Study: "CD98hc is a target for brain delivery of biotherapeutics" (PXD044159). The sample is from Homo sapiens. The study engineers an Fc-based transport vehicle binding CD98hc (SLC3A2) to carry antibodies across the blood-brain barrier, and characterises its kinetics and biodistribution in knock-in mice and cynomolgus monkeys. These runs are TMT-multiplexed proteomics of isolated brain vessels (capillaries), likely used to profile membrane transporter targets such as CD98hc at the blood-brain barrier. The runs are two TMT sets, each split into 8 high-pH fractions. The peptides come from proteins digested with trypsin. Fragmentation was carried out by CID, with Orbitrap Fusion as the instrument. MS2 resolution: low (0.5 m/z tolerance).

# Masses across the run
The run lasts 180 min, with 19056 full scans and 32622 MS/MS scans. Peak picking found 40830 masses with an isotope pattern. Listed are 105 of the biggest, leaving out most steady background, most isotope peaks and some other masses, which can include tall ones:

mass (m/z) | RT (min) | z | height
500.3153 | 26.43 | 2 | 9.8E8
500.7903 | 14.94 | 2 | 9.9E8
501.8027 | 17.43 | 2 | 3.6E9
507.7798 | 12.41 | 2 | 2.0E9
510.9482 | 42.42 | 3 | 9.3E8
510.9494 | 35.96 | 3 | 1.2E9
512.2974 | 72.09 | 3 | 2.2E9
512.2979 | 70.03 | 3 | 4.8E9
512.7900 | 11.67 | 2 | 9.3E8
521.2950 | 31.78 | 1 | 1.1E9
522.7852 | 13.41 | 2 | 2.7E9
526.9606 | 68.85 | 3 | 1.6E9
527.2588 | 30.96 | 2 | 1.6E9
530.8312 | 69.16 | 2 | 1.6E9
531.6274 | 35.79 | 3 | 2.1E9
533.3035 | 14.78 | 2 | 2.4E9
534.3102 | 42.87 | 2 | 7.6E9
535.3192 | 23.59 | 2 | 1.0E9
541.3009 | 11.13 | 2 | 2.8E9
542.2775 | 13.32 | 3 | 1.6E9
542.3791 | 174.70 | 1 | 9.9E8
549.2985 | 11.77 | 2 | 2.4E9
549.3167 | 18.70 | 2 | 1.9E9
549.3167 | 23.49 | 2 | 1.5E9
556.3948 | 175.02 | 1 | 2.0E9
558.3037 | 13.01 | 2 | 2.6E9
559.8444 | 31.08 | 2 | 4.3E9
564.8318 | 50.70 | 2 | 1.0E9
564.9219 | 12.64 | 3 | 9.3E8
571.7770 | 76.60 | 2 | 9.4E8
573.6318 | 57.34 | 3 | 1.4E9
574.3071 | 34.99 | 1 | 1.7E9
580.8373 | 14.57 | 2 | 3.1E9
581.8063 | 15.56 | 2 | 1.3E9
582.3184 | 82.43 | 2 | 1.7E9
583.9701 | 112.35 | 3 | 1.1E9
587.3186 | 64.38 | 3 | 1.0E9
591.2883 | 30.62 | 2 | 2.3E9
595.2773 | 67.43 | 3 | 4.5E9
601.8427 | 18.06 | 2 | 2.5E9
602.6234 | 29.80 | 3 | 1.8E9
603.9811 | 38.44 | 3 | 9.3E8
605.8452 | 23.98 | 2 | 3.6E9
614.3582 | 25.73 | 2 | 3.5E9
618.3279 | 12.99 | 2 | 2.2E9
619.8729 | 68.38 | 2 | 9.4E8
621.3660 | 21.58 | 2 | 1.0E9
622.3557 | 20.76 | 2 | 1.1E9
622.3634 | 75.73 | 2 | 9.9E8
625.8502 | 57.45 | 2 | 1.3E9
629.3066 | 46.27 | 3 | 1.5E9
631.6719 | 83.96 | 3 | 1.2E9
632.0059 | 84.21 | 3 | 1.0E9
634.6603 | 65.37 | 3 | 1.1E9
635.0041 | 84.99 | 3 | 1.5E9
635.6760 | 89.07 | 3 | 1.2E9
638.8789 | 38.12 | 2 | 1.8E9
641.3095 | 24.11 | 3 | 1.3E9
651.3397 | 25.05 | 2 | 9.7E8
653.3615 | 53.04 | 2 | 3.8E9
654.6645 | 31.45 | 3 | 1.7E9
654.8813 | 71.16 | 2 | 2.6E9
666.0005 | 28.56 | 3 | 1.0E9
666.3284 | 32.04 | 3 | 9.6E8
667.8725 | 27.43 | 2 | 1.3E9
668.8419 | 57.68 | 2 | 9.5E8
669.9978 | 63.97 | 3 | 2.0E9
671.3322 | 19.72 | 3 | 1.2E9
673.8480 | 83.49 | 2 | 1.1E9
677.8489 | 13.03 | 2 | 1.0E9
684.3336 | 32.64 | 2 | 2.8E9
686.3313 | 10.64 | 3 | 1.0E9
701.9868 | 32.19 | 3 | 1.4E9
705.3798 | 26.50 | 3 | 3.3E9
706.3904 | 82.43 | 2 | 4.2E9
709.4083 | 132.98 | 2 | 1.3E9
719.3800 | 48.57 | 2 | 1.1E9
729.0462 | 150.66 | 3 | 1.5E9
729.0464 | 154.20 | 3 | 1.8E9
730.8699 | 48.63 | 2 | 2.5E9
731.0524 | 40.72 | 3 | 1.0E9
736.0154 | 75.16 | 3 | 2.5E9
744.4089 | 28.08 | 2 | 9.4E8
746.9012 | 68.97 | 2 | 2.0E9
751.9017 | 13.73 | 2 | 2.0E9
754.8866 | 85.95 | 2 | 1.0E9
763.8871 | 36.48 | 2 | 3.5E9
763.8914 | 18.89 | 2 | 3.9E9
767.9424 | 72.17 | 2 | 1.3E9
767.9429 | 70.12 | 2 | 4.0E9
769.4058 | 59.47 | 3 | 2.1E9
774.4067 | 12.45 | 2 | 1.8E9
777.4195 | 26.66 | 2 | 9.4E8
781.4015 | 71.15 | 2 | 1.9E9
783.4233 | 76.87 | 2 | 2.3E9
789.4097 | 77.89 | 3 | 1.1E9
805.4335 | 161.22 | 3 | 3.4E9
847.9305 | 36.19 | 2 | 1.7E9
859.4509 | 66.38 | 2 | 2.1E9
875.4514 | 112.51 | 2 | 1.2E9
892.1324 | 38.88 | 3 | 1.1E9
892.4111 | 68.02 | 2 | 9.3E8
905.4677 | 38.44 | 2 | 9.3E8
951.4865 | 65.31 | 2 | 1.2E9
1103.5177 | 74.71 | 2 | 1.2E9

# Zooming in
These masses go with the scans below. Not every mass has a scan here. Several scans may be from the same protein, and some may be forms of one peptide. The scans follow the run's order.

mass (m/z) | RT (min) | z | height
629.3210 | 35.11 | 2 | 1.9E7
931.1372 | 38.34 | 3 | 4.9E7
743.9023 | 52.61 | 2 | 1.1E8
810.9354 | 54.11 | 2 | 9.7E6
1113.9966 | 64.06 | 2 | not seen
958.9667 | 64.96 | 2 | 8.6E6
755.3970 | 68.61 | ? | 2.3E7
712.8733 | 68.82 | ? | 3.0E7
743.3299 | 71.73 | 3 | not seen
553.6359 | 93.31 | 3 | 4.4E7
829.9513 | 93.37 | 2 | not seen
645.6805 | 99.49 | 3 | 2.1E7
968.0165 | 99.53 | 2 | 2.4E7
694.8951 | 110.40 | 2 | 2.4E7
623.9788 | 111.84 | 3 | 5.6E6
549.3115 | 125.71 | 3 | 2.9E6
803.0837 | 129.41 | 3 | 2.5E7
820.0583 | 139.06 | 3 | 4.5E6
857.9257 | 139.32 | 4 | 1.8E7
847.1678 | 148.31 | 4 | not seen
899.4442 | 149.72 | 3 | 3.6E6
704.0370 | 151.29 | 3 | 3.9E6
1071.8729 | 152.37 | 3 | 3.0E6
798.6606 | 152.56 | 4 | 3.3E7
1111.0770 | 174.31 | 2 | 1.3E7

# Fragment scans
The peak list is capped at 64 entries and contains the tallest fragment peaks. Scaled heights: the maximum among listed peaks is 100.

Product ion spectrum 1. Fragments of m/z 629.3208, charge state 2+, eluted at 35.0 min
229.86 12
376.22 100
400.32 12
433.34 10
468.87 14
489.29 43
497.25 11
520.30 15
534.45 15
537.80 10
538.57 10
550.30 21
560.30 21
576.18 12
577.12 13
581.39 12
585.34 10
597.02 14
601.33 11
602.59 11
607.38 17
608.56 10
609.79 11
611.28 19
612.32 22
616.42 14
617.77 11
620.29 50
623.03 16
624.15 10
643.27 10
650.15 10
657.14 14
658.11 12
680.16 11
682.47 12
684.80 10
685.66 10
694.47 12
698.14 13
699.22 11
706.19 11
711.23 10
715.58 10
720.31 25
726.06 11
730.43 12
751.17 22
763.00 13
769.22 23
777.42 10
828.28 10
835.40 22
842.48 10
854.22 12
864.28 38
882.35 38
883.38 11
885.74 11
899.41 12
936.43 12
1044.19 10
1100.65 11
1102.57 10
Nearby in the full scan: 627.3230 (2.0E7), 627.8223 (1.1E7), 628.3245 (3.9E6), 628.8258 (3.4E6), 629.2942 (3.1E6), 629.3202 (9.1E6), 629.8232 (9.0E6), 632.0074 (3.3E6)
Ions assigned: 376.22 = y1, 489.29 = y2, 560.30 = y3, 720.31 = y4, 835.40 = y5, 936.43 = y6, 468.87 = y6 2+, 550.30 = y7 2+, 698.14 = b6, 769.22 = b7, 882.35 = b8, 680.16 = b6-H2O, 751.17 = b7-H2O, 864.28 = b8-H2O, 620.29 = p-H2O 2+, 883.38 = b8 isotope
Match: GTYTDC[+57.0215]AIK[+229.1629]
Certainty: near certain, 99%

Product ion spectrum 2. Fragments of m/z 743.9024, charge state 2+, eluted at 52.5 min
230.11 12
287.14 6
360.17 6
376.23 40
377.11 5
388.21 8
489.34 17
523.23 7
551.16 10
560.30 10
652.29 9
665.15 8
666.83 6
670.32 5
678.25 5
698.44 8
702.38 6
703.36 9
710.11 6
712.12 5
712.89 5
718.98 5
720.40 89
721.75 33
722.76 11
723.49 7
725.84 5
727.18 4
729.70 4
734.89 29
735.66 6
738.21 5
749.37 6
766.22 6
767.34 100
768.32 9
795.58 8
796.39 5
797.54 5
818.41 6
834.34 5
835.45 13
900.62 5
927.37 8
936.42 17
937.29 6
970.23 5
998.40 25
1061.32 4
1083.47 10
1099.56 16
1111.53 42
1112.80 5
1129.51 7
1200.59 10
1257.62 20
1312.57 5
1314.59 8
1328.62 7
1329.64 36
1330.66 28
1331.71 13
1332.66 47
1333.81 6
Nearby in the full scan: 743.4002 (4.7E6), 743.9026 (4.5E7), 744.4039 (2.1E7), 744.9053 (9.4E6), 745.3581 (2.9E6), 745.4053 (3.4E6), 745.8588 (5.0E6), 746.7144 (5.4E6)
Compared with scan 1, the neutral mass is about 229.16 Da heavier. The peaks in common include that scan's y1, y2, y3, y4, y5 and y6. Moved by the same mass: that scan's b6 to 927.37, b7 to 998.40, b8 to 1111.53.
Ions assigned: 376.23 = y1, 489.34 = y2, 560.30 = y3, 720.40 = y4, 835.45 = y5, 936.42 = y6, 1099.56 = y7, 1200.59 = y8, 287.14 = b1, 388.21 = b2, 551.16 = b3, 652.29 = b4, 767.34 = b5, 927.37 = b6, 998.40 = b7, 1111.53 = b8, 702.38 = y4-H2O, 703.36 = y4-NH3, 818.41 = y5-NH3, 749.37 = b5-H2O, 360.17 = a2, 523.23 = a3, 1083.47 = a8, 734.89 = p-H2O 2+, 377.11 = y1 isotope, 768.32 = b5 isotope, 937.29 = y6 isotope
Match: [+229.1629]-GTYTDC[+57.0215]AIK[+229.1629]
Certainty: near certain, 99%

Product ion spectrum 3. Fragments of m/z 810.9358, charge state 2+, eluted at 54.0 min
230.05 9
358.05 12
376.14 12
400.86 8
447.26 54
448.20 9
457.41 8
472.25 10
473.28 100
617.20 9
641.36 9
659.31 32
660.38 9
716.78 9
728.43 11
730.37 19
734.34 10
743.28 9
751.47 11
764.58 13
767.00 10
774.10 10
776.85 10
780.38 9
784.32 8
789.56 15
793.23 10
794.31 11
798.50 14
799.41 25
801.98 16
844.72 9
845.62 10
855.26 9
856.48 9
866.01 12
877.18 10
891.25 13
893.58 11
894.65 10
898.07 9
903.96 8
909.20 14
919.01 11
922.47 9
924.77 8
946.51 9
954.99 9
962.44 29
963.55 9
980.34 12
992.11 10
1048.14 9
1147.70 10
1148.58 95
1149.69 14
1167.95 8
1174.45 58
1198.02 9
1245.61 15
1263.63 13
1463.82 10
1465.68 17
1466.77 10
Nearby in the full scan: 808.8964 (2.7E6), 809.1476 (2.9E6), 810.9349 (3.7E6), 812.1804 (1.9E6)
Ions assigned: 376.14 = y1, 447.26 = y2, 659.31 = y4, 730.37 = y5, 893.58 = y6, 980.34 = y7, 1148.58 = y9, 1263.63 = y10, 358.05 = b1, 473.28 = b2, 641.36 = b4, 728.43 = b5, 891.25 = b6, 962.44 = b7, 1174.45 = b9, 1245.61 = b10, 801.98 = p-H2O 2+, 448.20 = y2 isotope, 660.38 = y4 isotope, 963.55 = b7 isotope, 1149.69 = y9 isotope
Match: [+229.1629]-QDPASYAPDAK[+229.1629]
Certainty: near certain, 99%

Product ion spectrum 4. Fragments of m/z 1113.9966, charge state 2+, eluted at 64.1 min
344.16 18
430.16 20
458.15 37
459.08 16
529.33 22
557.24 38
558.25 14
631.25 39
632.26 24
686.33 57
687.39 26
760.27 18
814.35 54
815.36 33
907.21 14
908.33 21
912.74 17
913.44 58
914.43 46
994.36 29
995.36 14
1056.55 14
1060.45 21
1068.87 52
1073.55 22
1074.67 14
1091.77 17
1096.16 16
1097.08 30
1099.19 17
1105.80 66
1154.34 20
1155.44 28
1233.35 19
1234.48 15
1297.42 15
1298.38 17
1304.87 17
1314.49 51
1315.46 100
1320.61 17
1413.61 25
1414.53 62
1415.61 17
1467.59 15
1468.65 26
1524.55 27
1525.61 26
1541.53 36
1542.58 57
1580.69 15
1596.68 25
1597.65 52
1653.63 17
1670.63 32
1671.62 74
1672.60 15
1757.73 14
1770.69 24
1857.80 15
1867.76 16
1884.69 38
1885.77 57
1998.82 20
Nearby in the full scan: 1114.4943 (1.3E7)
Ions assigned: 631.25 = y5, 760.27 = y6, 907.21 = y7, 994.36 = y8, 1154.34 = y9, 1314.49 = y10, 1413.61 = y11, 1541.53 = y12, 1670.63 = y13, 344.16 = b1, 458.15 = b2, 557.24 = b3, 686.33 = b4, 814.35 = b5, 913.44 = b6, 1073.55 = b7, 1233.35 = b8, 1320.61 = b9, 1467.59 = b10, 1596.68 = b11, 1884.69 = b13, 1297.42 = y10-NH3, 1524.55 = y12-NH3, 1653.63 = y13-NH3, 1056.55 = b7-NH3, 1867.76 = b13-NH3, 430.16 = a2, 529.33 = a3, 1105.80 = p-NH3 2+, 558.25 = b3 isotope, 687.39 = b4 isotope, 815.36 = b5 isotope, 995.36 = y8 isotope, 1074.67 = b7 isotope, 1234.48 = b8 isotope, 1525.61 = y12-NH3 isotope
Match: [+229.1629]-NNVEQVC[+57.0215]C[+57.0215]SFEC[+57.0215]QPAR
Certainty: near certain, 99%

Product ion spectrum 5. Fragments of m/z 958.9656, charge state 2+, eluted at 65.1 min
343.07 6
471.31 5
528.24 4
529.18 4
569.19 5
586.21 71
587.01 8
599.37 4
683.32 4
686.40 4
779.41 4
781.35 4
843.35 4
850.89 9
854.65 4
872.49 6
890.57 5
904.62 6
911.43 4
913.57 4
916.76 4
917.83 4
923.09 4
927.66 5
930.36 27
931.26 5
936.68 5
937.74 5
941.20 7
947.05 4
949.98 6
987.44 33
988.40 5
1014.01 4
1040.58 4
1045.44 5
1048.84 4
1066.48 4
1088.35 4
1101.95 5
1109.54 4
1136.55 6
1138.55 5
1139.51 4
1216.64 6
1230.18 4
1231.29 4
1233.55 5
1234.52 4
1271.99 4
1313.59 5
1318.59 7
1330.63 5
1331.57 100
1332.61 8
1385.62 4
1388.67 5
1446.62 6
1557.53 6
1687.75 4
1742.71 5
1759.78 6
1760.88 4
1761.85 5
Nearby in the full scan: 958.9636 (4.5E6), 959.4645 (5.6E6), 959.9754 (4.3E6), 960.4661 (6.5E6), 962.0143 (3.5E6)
Ions assigned: 529.18 = y4, 586.21 = y5, 930.36 = y8, 1045.44 = y9, 1318.59 = y11, 1446.62 = y13, 343.07 = b1, 471.31 = b2, 528.24 = b3, 599.37 = b4, 686.40 = b5, 872.49 = b6, 987.44 = b7, 1088.35 = b8, 1216.64 = b9, 1331.57 = b10, 1388.67 = b11, 1742.71 = b14, 569.19 = y5-NH3, 683.32 = y6-H2O, 1557.53 = y14-NH3, 1313.59 = b10-H2O, 949.98 = p-H2O 2+, 587.01 = y5 isotope, 931.26 = y8 isotope, 988.40 = b7 isotope, 1332.61 = b10 isotope
Match: [+229.1629]-LQGASWDTQN[+0.9840]GPQER
Certainty: near certain, 99%

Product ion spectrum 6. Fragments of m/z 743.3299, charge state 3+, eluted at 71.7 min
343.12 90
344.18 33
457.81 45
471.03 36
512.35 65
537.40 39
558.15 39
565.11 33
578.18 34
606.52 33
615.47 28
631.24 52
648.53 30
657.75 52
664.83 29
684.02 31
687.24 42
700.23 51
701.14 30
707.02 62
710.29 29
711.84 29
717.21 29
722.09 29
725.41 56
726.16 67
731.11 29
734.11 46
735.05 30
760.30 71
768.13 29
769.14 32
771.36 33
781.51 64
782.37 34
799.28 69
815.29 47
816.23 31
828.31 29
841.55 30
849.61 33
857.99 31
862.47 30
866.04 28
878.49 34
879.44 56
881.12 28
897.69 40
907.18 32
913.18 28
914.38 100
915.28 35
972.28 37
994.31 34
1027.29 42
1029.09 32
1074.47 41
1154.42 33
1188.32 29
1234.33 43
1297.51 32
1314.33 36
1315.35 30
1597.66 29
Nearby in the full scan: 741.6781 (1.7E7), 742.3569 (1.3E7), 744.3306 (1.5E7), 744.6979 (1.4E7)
Relative to scan 4, this peptide measures about 0.99 Da heavier. Shared peaks include that scan's y5, y6, y7, y8, y9 and y10.
Ions assigned: 343.12 = y3, 471.03 = y4, 631.24 = y5, 760.30 = y6, 907.18 = y7, 994.31 = y8, 1154.42 = y9, 578.18 = y9 2+, 1314.33 = y10, 657.75 = y10 2+, 707.02 = y11 2+, 771.36 = y12 2+, 558.15 = b3, 687.24 = b4, 815.29 = b5, 914.38 = b6, 1074.47 = b7, 1597.66 = b11, 799.28 = b11 2+, 879.44 = b12 2+, 1027.29 = b15 2+, 816.23 = b5 isotope, 915.28 = b6 isotope, 1315.35 = y10 isotope
Match: [+229.1629]-N[+0.9840]NVEQVC[+57.0215]C[+57.0215]SFEC[+57.0215]QPAR
Certainty: likely, 70%
Other possibilities: [+229.1629]-NN[+0.9840]VEQVC[+57.0215]C[+57.0215]SFEC[+57.0215]QPAR, long shot, 30%
The site of the modification is ambiguous.

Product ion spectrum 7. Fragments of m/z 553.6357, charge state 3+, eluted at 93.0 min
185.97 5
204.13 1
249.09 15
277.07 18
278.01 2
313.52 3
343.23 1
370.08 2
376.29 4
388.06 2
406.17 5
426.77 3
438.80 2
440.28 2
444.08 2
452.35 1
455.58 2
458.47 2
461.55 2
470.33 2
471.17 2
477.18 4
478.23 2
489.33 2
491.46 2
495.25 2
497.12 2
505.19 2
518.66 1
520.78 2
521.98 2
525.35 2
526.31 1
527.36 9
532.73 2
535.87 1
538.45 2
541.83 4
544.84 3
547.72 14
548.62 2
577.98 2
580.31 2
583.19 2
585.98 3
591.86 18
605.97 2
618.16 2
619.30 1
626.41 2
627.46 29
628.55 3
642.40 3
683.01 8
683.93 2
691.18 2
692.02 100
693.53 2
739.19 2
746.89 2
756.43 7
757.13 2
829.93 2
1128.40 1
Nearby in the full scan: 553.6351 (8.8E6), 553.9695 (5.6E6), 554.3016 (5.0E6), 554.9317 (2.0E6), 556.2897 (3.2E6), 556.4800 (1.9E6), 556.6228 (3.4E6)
Ions assigned: 376.29 = y1, 489.33 = y2, 626.41 = y3, 426.77 = y5 2+, 470.33 = y6 2+, 527.36 = y7 2+, 591.86 = y8 2+, 627.46 = y9 2+, 692.02 = y10 2+, 756.43 = y11 2+, 277.07 = b2, 406.17 = b3, 477.18 = b4, 585.98 = b10 2+, 642.40 = b11 2+, 683.01 = y10-H2O 2+, 249.09 = a2, 547.72 = p-H2O 3+, 478.23 = b4 isotope
Match: FEEAENSLLHLK[+229.1629]
Certainty: near certain, 99%

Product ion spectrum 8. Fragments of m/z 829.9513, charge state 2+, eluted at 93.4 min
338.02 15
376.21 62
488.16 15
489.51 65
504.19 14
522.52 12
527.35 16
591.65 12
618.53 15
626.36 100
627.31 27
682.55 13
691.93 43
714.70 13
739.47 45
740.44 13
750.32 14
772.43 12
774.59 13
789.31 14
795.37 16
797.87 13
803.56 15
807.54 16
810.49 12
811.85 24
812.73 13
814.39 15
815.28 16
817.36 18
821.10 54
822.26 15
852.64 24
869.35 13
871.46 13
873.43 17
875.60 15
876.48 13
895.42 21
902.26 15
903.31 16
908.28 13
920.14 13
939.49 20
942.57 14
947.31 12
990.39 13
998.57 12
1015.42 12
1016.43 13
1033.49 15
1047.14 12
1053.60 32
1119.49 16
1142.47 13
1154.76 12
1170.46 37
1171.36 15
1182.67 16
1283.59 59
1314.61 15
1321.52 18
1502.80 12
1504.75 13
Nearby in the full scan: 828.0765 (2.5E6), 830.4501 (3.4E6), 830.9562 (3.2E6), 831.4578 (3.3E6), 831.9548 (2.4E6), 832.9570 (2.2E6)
Same neutral mass as scan 7, at another charge and at about the same time. Recurring here: that scan's y1, y2, y3, y7 2+ and y10 2+.
Ions assigned: 376.21 = y1, 489.51 = y2, 626.36 = y3, 739.47 = y4, 852.64 = y5, 939.49 = y6, 1053.60 = y7, 527.35 = y7 2+, 1182.67 = y8, 691.93 = y10 2+, 1033.49 = b9, 1170.46 = b10, 1283.59 = b11, 789.31 = b7-H2O, 902.26 = b8-H2O, 903.31 = b8-NH3, 1015.42 = b9-H2O, 1016.43 = b9-NH3, 1142.47 = a10, 821.10 = p-H2O 2+, 627.31 = y3 isotope, 740.44 = y4 isotope, 1171.36 = b10 isotope
Match: FEEAENSLLHLK[+229.1629]
Certainty: near certain, 99%

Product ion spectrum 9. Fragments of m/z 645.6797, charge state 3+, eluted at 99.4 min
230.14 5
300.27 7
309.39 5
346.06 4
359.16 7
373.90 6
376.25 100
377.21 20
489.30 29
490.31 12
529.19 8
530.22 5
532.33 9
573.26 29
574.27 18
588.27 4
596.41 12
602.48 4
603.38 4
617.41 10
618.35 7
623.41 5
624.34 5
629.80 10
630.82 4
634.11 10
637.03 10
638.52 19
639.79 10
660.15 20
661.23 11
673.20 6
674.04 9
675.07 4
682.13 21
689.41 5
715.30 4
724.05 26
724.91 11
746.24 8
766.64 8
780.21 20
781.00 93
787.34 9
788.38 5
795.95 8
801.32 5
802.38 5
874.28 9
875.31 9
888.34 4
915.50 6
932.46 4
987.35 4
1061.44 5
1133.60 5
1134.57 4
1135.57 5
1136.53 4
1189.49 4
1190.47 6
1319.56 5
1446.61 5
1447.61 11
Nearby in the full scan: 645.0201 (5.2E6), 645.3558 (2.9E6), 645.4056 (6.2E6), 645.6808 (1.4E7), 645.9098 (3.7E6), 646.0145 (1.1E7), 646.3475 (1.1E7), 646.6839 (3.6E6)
Ions assigned: 376.25 = y1, 489.30 = y2, 617.41 = y3, 309.39 = y3 2+, 373.90 = y4 2+, 532.33 = y7 2+, 638.52 = y9 2+, 682.13 = y10 2+, 766.64 = y12 2+, 346.06 = b3, 573.26 = b6, 1189.49 = b12, 1446.61 = b14, 724.05 = b14 2+, 780.21 = b15 2+, 359.16 = y1-NH3, 629.80 = y9-NH3 2+ or y9-H2O 2+, 660.15 = b13 2+ or b7, 639.79 = p-H2O 3+, 377.21 = y1 isotope, 490.31 = y2 isotope
Match: VFVGGLSPDTSEEQIK[+229.1629]
Certainty: near certain, 99%

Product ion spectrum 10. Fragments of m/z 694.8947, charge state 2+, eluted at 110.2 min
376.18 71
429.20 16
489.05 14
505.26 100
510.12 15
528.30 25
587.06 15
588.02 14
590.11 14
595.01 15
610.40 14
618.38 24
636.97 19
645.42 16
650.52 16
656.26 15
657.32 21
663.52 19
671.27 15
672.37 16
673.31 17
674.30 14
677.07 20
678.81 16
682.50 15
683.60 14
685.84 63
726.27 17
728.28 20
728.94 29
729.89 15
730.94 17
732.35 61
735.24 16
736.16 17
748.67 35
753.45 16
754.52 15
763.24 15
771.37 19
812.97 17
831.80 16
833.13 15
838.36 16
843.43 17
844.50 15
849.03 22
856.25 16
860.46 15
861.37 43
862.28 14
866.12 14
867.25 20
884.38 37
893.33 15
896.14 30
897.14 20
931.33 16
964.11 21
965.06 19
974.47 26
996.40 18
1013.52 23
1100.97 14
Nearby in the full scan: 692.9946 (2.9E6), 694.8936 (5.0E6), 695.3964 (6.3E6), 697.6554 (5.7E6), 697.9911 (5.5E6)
Ions assigned: 376.18 = y1, 505.26 = y2, 618.38 = y3, 732.35 = y4, 861.37 = y5, 974.47 = y6, 645.42 = y9 2+, 528.30 = b5, 657.32 = b6, 771.37 = b7, 884.38 = b8, 1013.52 = b9, 843.43 = y5-H2O, 996.40 = b9-NH3, 685.84 = p-H2O 2+, 862.28 = y5 isotope
Match: VDSLLENLEK[+229.1629]
Certainty: near certain, 99%

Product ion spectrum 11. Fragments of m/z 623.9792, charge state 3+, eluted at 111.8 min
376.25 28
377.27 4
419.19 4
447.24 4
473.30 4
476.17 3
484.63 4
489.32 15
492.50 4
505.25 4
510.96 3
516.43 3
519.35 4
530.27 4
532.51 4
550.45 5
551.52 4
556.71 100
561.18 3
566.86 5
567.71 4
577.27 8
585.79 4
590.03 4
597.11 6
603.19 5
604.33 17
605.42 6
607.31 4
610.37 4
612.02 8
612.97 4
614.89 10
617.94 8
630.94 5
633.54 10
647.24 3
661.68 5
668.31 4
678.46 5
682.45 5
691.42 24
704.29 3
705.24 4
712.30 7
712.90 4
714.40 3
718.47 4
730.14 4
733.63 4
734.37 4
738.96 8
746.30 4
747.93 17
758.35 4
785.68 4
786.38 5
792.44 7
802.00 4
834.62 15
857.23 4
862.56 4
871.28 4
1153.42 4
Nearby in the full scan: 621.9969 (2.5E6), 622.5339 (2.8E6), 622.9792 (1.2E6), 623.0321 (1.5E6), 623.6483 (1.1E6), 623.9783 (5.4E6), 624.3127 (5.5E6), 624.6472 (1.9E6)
Ions assigned: 376.25 = y1, 489.32 = y2, 604.33 = y3, 566.86 = y7 2+, 630.94 = y8 2+, 834.62 = y11 2+, 556.71 = y11 3+, 447.24 = b4, 610.37 = b5, 1153.42 = b9, 633.54 = b10 2+, 691.42 = b11 2+, 747.93 = b12 2+, 738.96 = b12-H2O 2+, 617.94 = p-H2O 3+, 377.27 = y1 isotope, 605.42 = y3 isotope
Match: DSPFYQHYDLDLK[+229.1629]
Certainty: near certain, 99%

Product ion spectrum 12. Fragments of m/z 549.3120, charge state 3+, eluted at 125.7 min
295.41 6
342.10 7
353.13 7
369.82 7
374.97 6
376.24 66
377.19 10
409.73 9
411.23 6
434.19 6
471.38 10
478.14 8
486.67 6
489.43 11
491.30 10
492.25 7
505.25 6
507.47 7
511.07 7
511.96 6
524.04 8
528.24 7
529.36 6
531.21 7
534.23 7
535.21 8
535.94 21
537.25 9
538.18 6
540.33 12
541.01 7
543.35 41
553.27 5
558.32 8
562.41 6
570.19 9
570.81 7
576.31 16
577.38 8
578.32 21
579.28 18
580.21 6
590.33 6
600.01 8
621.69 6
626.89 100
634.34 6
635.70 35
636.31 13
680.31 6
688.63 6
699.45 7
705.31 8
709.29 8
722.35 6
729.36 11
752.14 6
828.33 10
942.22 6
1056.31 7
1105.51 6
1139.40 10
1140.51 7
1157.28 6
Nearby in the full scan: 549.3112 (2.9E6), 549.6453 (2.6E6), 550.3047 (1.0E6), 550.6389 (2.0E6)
Ions assigned: 376.24 = y1, 489.43 = y2, 576.31 = y3, 705.31 = y4, 409.73 = y5 2+, 524.04 = y7 2+, 729.36 = b6, 828.33 = b7, 535.94 = b9 2+, 635.70 = b11 2+, 558.32 = y3-H2O, 342.10 = b3-NH3, 570.19 = b10-H2O 2+, 626.89 = b11-H2O 2+, 471.38 = b8 2+ or y2-H2O, 543.35 = p-H2O 3+, 377.19 = y1 isotope
Match: TQEQLEVLESLK[+229.1629]
Certainty: near certain, 99%

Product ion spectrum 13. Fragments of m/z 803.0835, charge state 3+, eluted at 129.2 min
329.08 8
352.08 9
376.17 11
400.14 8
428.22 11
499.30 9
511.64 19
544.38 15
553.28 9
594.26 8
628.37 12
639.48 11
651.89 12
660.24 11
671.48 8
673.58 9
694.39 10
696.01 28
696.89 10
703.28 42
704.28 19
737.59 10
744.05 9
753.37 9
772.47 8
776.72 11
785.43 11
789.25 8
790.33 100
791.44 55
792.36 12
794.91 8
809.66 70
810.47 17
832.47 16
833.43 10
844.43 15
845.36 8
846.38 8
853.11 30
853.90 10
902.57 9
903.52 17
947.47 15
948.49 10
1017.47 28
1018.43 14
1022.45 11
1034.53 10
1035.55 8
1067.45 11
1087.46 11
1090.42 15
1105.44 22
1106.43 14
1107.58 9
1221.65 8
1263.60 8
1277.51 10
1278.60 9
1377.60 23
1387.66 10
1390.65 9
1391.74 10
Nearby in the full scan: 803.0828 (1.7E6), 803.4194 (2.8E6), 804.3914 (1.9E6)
Ions assigned: 376.17 = y1, 703.28 = y4, 790.33 = y5, 903.52 = y6, 1017.47 = y7, 594.26 = y9 2+, 651.89 = y10 2+, 329.08 = b1, 428.22 = b2, 499.30 = b3, 628.37 = b4, 832.47 = b6, 947.47 = b7, 1034.53 = b8, 1105.44 = b9, 553.28 = b9 2+, 1277.51 = b11, 639.48 = b11 2+, 1390.65 = b12, 696.01 = b12 2+, 753.37 = b13 2+, 809.66 = b14 2+, 544.38 = b9-H2O 2+, 744.05 = b13-H2O 2+, 853.11 = b15 2+ or y14-H2O 2+, 704.28 = y4 isotope, 791.44 = y5 isotope, 833.43 = b6 isotope, 948.49 = b7 isotope, 1018.43 = y7 isotope, 1035.55 = b8 isotope, 1106.43 = b9 isotope, 1278.60 = b11 isotope, 1391.74 = b12 isotope
Match: [+229.1629]-VVAEGFDSAN[+0.9840]GINISPDDK[+229.1629]
Certainty: very likely, 95%

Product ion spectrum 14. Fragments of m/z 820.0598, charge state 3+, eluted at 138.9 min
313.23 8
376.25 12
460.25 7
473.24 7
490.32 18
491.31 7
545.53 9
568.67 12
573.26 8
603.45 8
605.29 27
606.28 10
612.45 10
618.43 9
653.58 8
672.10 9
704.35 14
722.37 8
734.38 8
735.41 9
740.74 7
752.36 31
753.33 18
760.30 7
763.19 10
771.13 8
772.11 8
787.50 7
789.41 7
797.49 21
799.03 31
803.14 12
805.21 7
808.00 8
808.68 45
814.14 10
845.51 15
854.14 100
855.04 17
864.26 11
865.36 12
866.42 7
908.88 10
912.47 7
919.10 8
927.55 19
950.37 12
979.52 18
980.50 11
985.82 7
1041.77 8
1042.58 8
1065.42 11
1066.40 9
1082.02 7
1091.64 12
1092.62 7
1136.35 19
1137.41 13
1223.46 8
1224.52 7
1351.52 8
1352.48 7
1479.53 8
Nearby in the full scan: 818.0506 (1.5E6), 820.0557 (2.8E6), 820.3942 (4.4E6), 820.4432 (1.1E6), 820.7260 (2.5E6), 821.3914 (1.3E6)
Ions assigned: 376.25 = y1, 490.32 = y2, 605.29 = y3, 752.36 = y4, 865.36 = y5, 979.52 = y6, 618.43 = y8 2+, 460.25 = b2, 573.26 = b3, 704.35 = b4, 950.37 = b6, 1065.42 = b7, 1136.35 = b8, 568.67 = b8 2+, 1223.46 = b9, 612.45 = b9 2+, 1351.52 = b10, 1479.53 = b11, 740.74 = b11 2+, 797.49 = b12 2+, 854.14 = b13 2+, 927.55 = b14 2+, 473.24 = y2-NH3, 734.38 = y4-H2O, 735.41 = y4-NH3, 603.45 = b9-H2O 2+, 814.14 = p-H2O 3+, 491.31 = y2 isotope, 606.28 = y3 isotope, 753.33 = y4 isotope, 866.42 = y5 isotope, 980.50 = y6 isotope, 1066.40 = b7 isotope, 1137.41 = b8 isotope, 1224.52 = b9 isotope, 1352.48 = b10 isotope
Match: [+229.1629]-DDLMDMDASQQNLFDNK[+229.1629]
Certainty: near certain, 99%

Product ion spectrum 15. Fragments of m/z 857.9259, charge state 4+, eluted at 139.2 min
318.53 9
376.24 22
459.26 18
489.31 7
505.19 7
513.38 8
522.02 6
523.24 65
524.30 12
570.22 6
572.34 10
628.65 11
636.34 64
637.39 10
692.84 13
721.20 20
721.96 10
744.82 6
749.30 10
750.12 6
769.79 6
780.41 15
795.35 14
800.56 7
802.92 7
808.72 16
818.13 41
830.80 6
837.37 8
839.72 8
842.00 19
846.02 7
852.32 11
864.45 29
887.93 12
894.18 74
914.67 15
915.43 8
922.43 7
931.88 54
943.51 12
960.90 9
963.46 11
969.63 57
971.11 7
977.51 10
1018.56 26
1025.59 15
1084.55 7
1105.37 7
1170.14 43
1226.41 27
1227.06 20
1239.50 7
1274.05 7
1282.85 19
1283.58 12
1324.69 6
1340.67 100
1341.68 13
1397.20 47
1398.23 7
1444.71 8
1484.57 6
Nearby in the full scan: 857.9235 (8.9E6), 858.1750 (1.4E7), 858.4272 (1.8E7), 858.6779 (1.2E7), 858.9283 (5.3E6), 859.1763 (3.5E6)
Ions assigned: 376.24 = y1, 523.24 = y2, 636.34 = y3, 749.30 = y4, 864.45 = y5, 977.51 = y6, 489.31 = y6 2+, 513.38 = b3, 570.22 = b4, 795.35 = b6, 852.32 = b7, 628.65 = b11 2+, 692.84 = b12 2+, 721.20 = b13 2+, 769.79 = b14 2+, 960.90 = b18 2+, 1025.59 = b19 2+, 1105.37 = b20 2+, 1170.14 = b21 2+, 1226.41 = b22 2+, 1282.85 = b23 2+, 1340.67 = b24 2+, 1397.20 = b25 2+, 505.19 = y2-H2O, 1239.50 = b11-NH3, 846.02 = b16-H2O 2+, 1274.05 = b23-H2O 2+, 1444.71 = b26-H2O 2+, 524.30 = y2 isotope, 637.39 = y3 isotope, 750.12 = y4 isotope
Match: [+229.1629]-GPEGPQGPP[+15.9949]GHQGPP[+15.9949]GPDEC[+57.0215]EILDIIM[+15.9949]K[+229.1629]
Certainty: toss-up, 60%
Other possibilities: [+229.1629]-GPEGPQGPP[+15.9949]GHQGPPGP[+15.9949]DEC[+57.0215]EILDIIM[+15.9949]K[+229.1629], long shot, 10%
The site of the modification is ambiguous.

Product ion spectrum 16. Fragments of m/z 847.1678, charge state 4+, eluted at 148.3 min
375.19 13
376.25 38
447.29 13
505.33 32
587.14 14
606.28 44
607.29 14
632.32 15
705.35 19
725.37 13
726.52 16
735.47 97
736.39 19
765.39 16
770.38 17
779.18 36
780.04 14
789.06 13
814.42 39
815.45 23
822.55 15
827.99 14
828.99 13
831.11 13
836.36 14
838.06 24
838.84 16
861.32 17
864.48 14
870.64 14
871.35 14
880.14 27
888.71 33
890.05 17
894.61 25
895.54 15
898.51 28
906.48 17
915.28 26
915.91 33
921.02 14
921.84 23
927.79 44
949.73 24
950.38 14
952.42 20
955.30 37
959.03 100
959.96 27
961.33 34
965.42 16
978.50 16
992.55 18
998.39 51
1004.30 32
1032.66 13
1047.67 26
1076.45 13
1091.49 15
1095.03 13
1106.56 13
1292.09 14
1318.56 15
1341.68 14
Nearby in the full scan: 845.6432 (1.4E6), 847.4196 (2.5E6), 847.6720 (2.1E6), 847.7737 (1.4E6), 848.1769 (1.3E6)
Ions assigned: 376.25 = y1, 505.33 = y2, 606.28 = y3, 705.35 = y4, 735.47 = y11 2+, 779.18 = y12 2+, 814.42 = y13 2+, 770.38 = b7, 880.14 = b16 2+, 959.03 = b18 2+, 1106.56 = b21 2+, 952.42 = b9-H2O, 906.48 = b17-H2O 2+, 998.39 = b19-H2O 2+, 607.29 = y3 isotope
Match: HYELAGVAEGWEEGTEASPPTLQEVVTEK[+229.1629]
Certainty: very likely, 90%

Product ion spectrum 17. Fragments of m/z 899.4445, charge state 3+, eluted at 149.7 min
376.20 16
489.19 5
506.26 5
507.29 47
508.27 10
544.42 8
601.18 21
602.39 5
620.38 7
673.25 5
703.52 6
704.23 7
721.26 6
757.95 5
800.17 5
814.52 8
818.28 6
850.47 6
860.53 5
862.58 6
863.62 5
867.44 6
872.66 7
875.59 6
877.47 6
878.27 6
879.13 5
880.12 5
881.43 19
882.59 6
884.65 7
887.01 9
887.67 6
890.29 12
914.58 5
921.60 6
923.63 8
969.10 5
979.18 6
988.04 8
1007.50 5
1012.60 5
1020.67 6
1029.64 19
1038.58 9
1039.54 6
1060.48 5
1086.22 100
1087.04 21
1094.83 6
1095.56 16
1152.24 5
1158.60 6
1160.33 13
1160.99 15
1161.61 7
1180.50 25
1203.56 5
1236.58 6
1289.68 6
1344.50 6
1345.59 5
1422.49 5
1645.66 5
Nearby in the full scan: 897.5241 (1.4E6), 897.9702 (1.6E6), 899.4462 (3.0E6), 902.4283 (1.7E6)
Ions assigned: 376.20 = y1, 507.29 = y2, 620.38 = y3, 721.26 = y4, 850.47 = y5, 921.60 = y6, 862.58 = y13 2+, 818.28 = b5, 1158.60 = b9, 1344.50 = b10, 1645.66 = b13, 923.63 = b15 2+, 988.04 = b16 2+, 1038.58 = b17 2+, 489.19 = y2-H2O, 757.95 = b12-H2O 2+, 814.52 = b13-H2O 2+, 914.58 = b15-H2O 2+, 1086.22 = b18-H2O 2+, 1029.64 = b8 or b17-H2O 2+, 1160.33 = b19 2+ or y19-H2O 2+, 508.27 = y2 isotope, 1345.59 = b10 isotope
Match: [+229.1629]-QSDEEGPGEWSTLEAETLMK[+229.1629] with an M+1 precursor
Certainty: near certain, 99%

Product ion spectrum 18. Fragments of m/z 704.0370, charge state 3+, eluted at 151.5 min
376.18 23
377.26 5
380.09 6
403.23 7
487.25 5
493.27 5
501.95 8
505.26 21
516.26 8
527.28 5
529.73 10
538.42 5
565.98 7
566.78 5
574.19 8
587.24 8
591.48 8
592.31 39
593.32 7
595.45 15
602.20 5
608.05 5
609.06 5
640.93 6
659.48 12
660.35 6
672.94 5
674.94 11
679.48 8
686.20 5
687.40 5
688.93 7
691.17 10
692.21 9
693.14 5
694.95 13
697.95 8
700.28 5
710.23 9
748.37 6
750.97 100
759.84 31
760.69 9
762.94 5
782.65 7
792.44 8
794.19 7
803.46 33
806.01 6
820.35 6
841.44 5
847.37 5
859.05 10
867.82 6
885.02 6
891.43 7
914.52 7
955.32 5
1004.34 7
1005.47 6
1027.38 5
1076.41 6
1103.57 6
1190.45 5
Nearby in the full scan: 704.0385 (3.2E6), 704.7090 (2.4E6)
Ions assigned: 376.18 = y1, 505.26 = y2, 592.31 = y3, 792.44 = y5, 748.37 = b4, 847.37 = b5, 1076.41 = b8, 595.45 = b9 2+, 710.23 = b11 2+, 759.84 = b12 2+, 803.46 = b13 2+, 487.25 = y2-H2O, 529.73 = b8-H2O 2+, 750.97 = b12-H2O 2+, 859.05 = b14-H2O 2+, 377.26 = y1 isotope, 593.32 = y3 isotope
Match: [+229.1629]-EEEMVASALETVSEK[+229.1629]
Certainty: near certain, 99%

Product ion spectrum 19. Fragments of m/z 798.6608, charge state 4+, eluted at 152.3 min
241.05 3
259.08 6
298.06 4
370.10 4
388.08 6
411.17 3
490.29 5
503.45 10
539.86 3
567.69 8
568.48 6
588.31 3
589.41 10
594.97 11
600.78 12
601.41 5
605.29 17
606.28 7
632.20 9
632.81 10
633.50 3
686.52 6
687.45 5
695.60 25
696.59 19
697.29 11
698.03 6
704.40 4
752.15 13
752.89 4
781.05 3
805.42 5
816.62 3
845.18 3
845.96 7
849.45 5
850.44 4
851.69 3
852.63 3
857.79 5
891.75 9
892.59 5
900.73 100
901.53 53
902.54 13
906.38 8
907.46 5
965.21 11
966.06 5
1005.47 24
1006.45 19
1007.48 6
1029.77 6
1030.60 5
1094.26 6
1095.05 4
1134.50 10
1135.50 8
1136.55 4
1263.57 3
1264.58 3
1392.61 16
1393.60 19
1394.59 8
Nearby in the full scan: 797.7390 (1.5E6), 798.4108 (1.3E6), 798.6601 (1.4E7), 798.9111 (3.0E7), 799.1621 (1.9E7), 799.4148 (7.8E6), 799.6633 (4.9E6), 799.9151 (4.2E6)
Ions assigned: 490.29 = y2, 605.29 = y3, 704.40 = y4, 805.42 = y5, 695.60 = y11 2+, 752.15 = y12 2+, 816.62 = y13 2+, 900.73 = y15 2+, 965.21 = y16 2+, 849.45 = b5, 906.38 = b6, 1134.50 = b8, 1263.57 = b9, 632.20 = b9 2+, 1392.61 = b10, 781.05 = b12 2+, 588.31 = y3-NH3, 503.45 = y7 2+ or b7 2+, 1005.47 = y7 or b7, 606.28 = y3 isotope, 907.46 = b6 isotope, 1135.50 = b8 isotope
Match: [+229.1629]-LIDDYGVEEEPAELPEGTSLTVDNK[+229.1629]
Certainty: near certain, 99%

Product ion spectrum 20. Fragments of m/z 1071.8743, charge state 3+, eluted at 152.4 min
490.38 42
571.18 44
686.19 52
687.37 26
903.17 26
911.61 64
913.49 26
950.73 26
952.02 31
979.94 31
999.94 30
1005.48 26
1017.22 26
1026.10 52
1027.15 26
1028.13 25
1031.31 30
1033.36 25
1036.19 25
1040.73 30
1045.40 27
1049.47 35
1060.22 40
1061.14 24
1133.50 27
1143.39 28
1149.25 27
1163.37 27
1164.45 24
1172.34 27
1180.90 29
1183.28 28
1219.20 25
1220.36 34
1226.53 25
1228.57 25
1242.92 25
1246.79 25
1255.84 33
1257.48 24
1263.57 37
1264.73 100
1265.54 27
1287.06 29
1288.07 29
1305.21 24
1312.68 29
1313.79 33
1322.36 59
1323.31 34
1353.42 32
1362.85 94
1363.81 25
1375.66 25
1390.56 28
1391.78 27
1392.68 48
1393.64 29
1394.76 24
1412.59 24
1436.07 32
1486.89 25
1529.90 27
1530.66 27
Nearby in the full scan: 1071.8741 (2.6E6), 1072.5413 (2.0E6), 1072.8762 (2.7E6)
Ions assigned: 490.38 = y2, 1163.37 = y9, 911.61 = y15 2+, 1040.73 = y17 2+, 1183.28 = y20 2+, 1264.73 = y21 2+, 1322.36 = y22 2+, 1436.07 = y24 2+, 571.18 = b3, 686.19 = b4, 1263.57 = b9, 1392.68 = b10, 950.73 = b15 2+, 1026.10 = b16 2+, 1255.84 = b21 2+, 1305.21 = b22 2+, 1362.85 = b23 2+, 1017.22 = b16-H2O 2+, 1045.40 = b17-H2O 2+, 1246.79 = b21-H2O 2+, 1005.48 = y7 or b7, 687.37 = b4 isotope, 1164.45 = y9 isotope, 1393.64 = b10 isotope
Match: [+229.1629]-LIDDYGVEEEPAELPEGTSLTVDNK[+229.1629], carrying a sodium ion in place of a proton (+21.982 Da) at an undetermined site
Certainty: toss-up, 40%

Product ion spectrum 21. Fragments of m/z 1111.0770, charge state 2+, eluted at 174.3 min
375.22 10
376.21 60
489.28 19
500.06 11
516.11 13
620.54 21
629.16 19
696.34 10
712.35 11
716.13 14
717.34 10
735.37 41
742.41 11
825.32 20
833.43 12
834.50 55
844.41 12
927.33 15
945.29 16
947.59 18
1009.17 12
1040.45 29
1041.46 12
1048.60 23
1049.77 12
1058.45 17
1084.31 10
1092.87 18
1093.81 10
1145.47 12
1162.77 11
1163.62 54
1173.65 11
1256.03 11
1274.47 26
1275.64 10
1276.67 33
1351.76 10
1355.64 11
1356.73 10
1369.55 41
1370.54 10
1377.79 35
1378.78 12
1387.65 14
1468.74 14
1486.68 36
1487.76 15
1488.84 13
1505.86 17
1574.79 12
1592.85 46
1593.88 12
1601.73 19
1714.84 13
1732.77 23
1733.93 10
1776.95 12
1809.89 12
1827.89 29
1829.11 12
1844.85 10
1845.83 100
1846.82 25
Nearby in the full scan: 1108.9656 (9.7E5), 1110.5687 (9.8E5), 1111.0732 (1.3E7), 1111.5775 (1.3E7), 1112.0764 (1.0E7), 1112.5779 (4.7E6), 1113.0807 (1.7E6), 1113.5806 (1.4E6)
Ions assigned: 376.21 = y1, 489.28 = y2, 735.37 = y4, 834.50 = y5, 947.59 = y6, 1048.60 = y7, 1163.62 = y8, 1276.67 = y9, 1377.79 = y10, 1505.86 = y11, 1592.85 = y12, 1776.95 = y14, 516.11 = b5, 629.16 = b6, 716.13 = b7, 844.41 = b8, 945.29 = b9, 1058.45 = b10, 1274.47 = b12, 1387.65 = b13, 1486.68 = b14, 1601.73 = b15, 1732.77 = b16, 1845.83 = b17, 1574.79 = y12-H2O, 1009.17 = y16-H2O 2+, 927.33 = b9-H2O, 1040.45 = b10-H2O, 1369.55 = b13-H2O, 1468.74 = b14-H2O, 1714.84 = b16-H2O, 1827.89 = b17-H2O, 1049.77 = y7 isotope, 1275.64 = b12 isotope, 1370.54 = b13-H2O isotope, 1378.78 = y10 isotope, 1593.88 = y12 isotope, 1733.93 = b16 isotope, 1846.82 = b17 isotope
Match: DAEEAISQTIDTIVDMIK[+229.1629]
Certainty: near certain, 99%

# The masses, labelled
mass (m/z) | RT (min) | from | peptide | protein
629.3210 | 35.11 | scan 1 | GTYTDC[+57.0215]AIK[+229.1629] | COL6A1
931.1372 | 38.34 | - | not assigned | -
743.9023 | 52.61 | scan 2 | [+229.1629]-GTYTDC[+57.0215]AIK[+229.1629] | COL6A1
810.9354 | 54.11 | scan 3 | [+229.1629]-QDPASYAPDAK[+229.1629] | MLC1
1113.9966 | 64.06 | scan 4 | [+229.1629]-NNVEQVC[+57.0215]C[+57.0215]SFEC[+57.0215]QPAR | COL6A1
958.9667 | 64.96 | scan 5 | [+229.1629]-LQGASWDTQN[+0.9840]GPQER | MLC1
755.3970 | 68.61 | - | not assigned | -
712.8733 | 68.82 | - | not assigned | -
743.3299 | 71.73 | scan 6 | [+229.1629]-N[+0.9840]NVEQVC[+57.0215]C[+57.0215]SFEC[+57.0215]QPAR (site uncertain) | COL6A1
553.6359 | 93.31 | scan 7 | FEEAENSLLHLK[+229.1629] | PON2
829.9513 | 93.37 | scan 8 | FEEAENSLLHLK[+229.1629] | PON2
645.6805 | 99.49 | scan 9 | VFVGGLSPDTSEEQIK[+229.1629] | HNRNPDL
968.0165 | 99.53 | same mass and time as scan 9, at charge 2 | VFVGGLSPDTSEEQIK[+229.1629] | HNRNPDL
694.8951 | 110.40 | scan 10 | VDSLLENLEK[+229.1629] | HNRNPC (or a close relative)
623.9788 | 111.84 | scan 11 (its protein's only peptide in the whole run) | DSPFYQHYDLDLK[+229.1629] | RPS6KA5 (rests on one peptide)
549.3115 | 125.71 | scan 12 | TQEQLEVLESLK[+229.1629] | HIP1
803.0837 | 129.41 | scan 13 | [+229.1629]-VVAEGFDSAN[+0.9840]GINISPDDK[+229.1629] | PON2
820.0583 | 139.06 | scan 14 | [+229.1629]-DDLMDMDASQQNLFDNK[+229.1629] | HIP1
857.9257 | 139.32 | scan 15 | [+229.1629]-GPEGPQGPP[+15.9949]GHQGPP[+15.9949]GPDEC[+57.0215]EILDIIM[+15.9949]K[+229.1629] (uncertain) | COL6A1, if the peptide is right
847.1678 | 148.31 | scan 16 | HYELAGVAEGWEEGTEASPPTLQEVVTEK[+229.1629] | HIP1
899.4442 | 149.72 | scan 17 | [+229.1629]-QSDEEGPGEWSTLEAETLMK[+229.1629] with an M+1 precursor | UNC13B
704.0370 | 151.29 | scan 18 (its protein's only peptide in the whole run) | [+229.1629]-EEEMVASALETVSEK[+229.1629] | VPS36 (rests on one peptide)
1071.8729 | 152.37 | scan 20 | [+229.1629]-LIDDYGVEEEPAELPEGTSLTVDNK[+229.1629] and a sodium ion in place of a proton (+21.982 Da), position not fixed by the fragments (only a guess) | PURA, if the peptide is right
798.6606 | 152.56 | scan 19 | [+229.1629]-LIDDYGVEEEPAELPEGTSLTVDNK[+229.1629] | PURA
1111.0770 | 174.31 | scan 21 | DAEEAISQTIDTIVDMIK[+229.1629] | COL6A1

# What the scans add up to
- Scans 1, 2, 4, 6 and 21: 3 peptides of Collagen alpha-1(VI) chain (COL6A1, P12109). These scans cover residues 126-134 and 223-256 of its 1028 residues. Scan 15 may belong here too.
- Scans 3 and 5: 2 peptides of Membrane protein MLC1 (MLC1, Q15049). These scans cover residues 23-33 and 335-349 of its 377 residues.
- Scans 7, 8 and 13: 2 peptides of Serum paraoxonase/arylesterase 2 (PON2, Q15165). These scans cover residues 145-156 and 214-232 of its 354 residues.
- Scans 12, 14 and 16: 3 peptides of Huntingtin-interacting protein 1 (HIP1, O00291). These scans cover residues 330-346, 528-539 and 1008-1036 of its 1037 residues.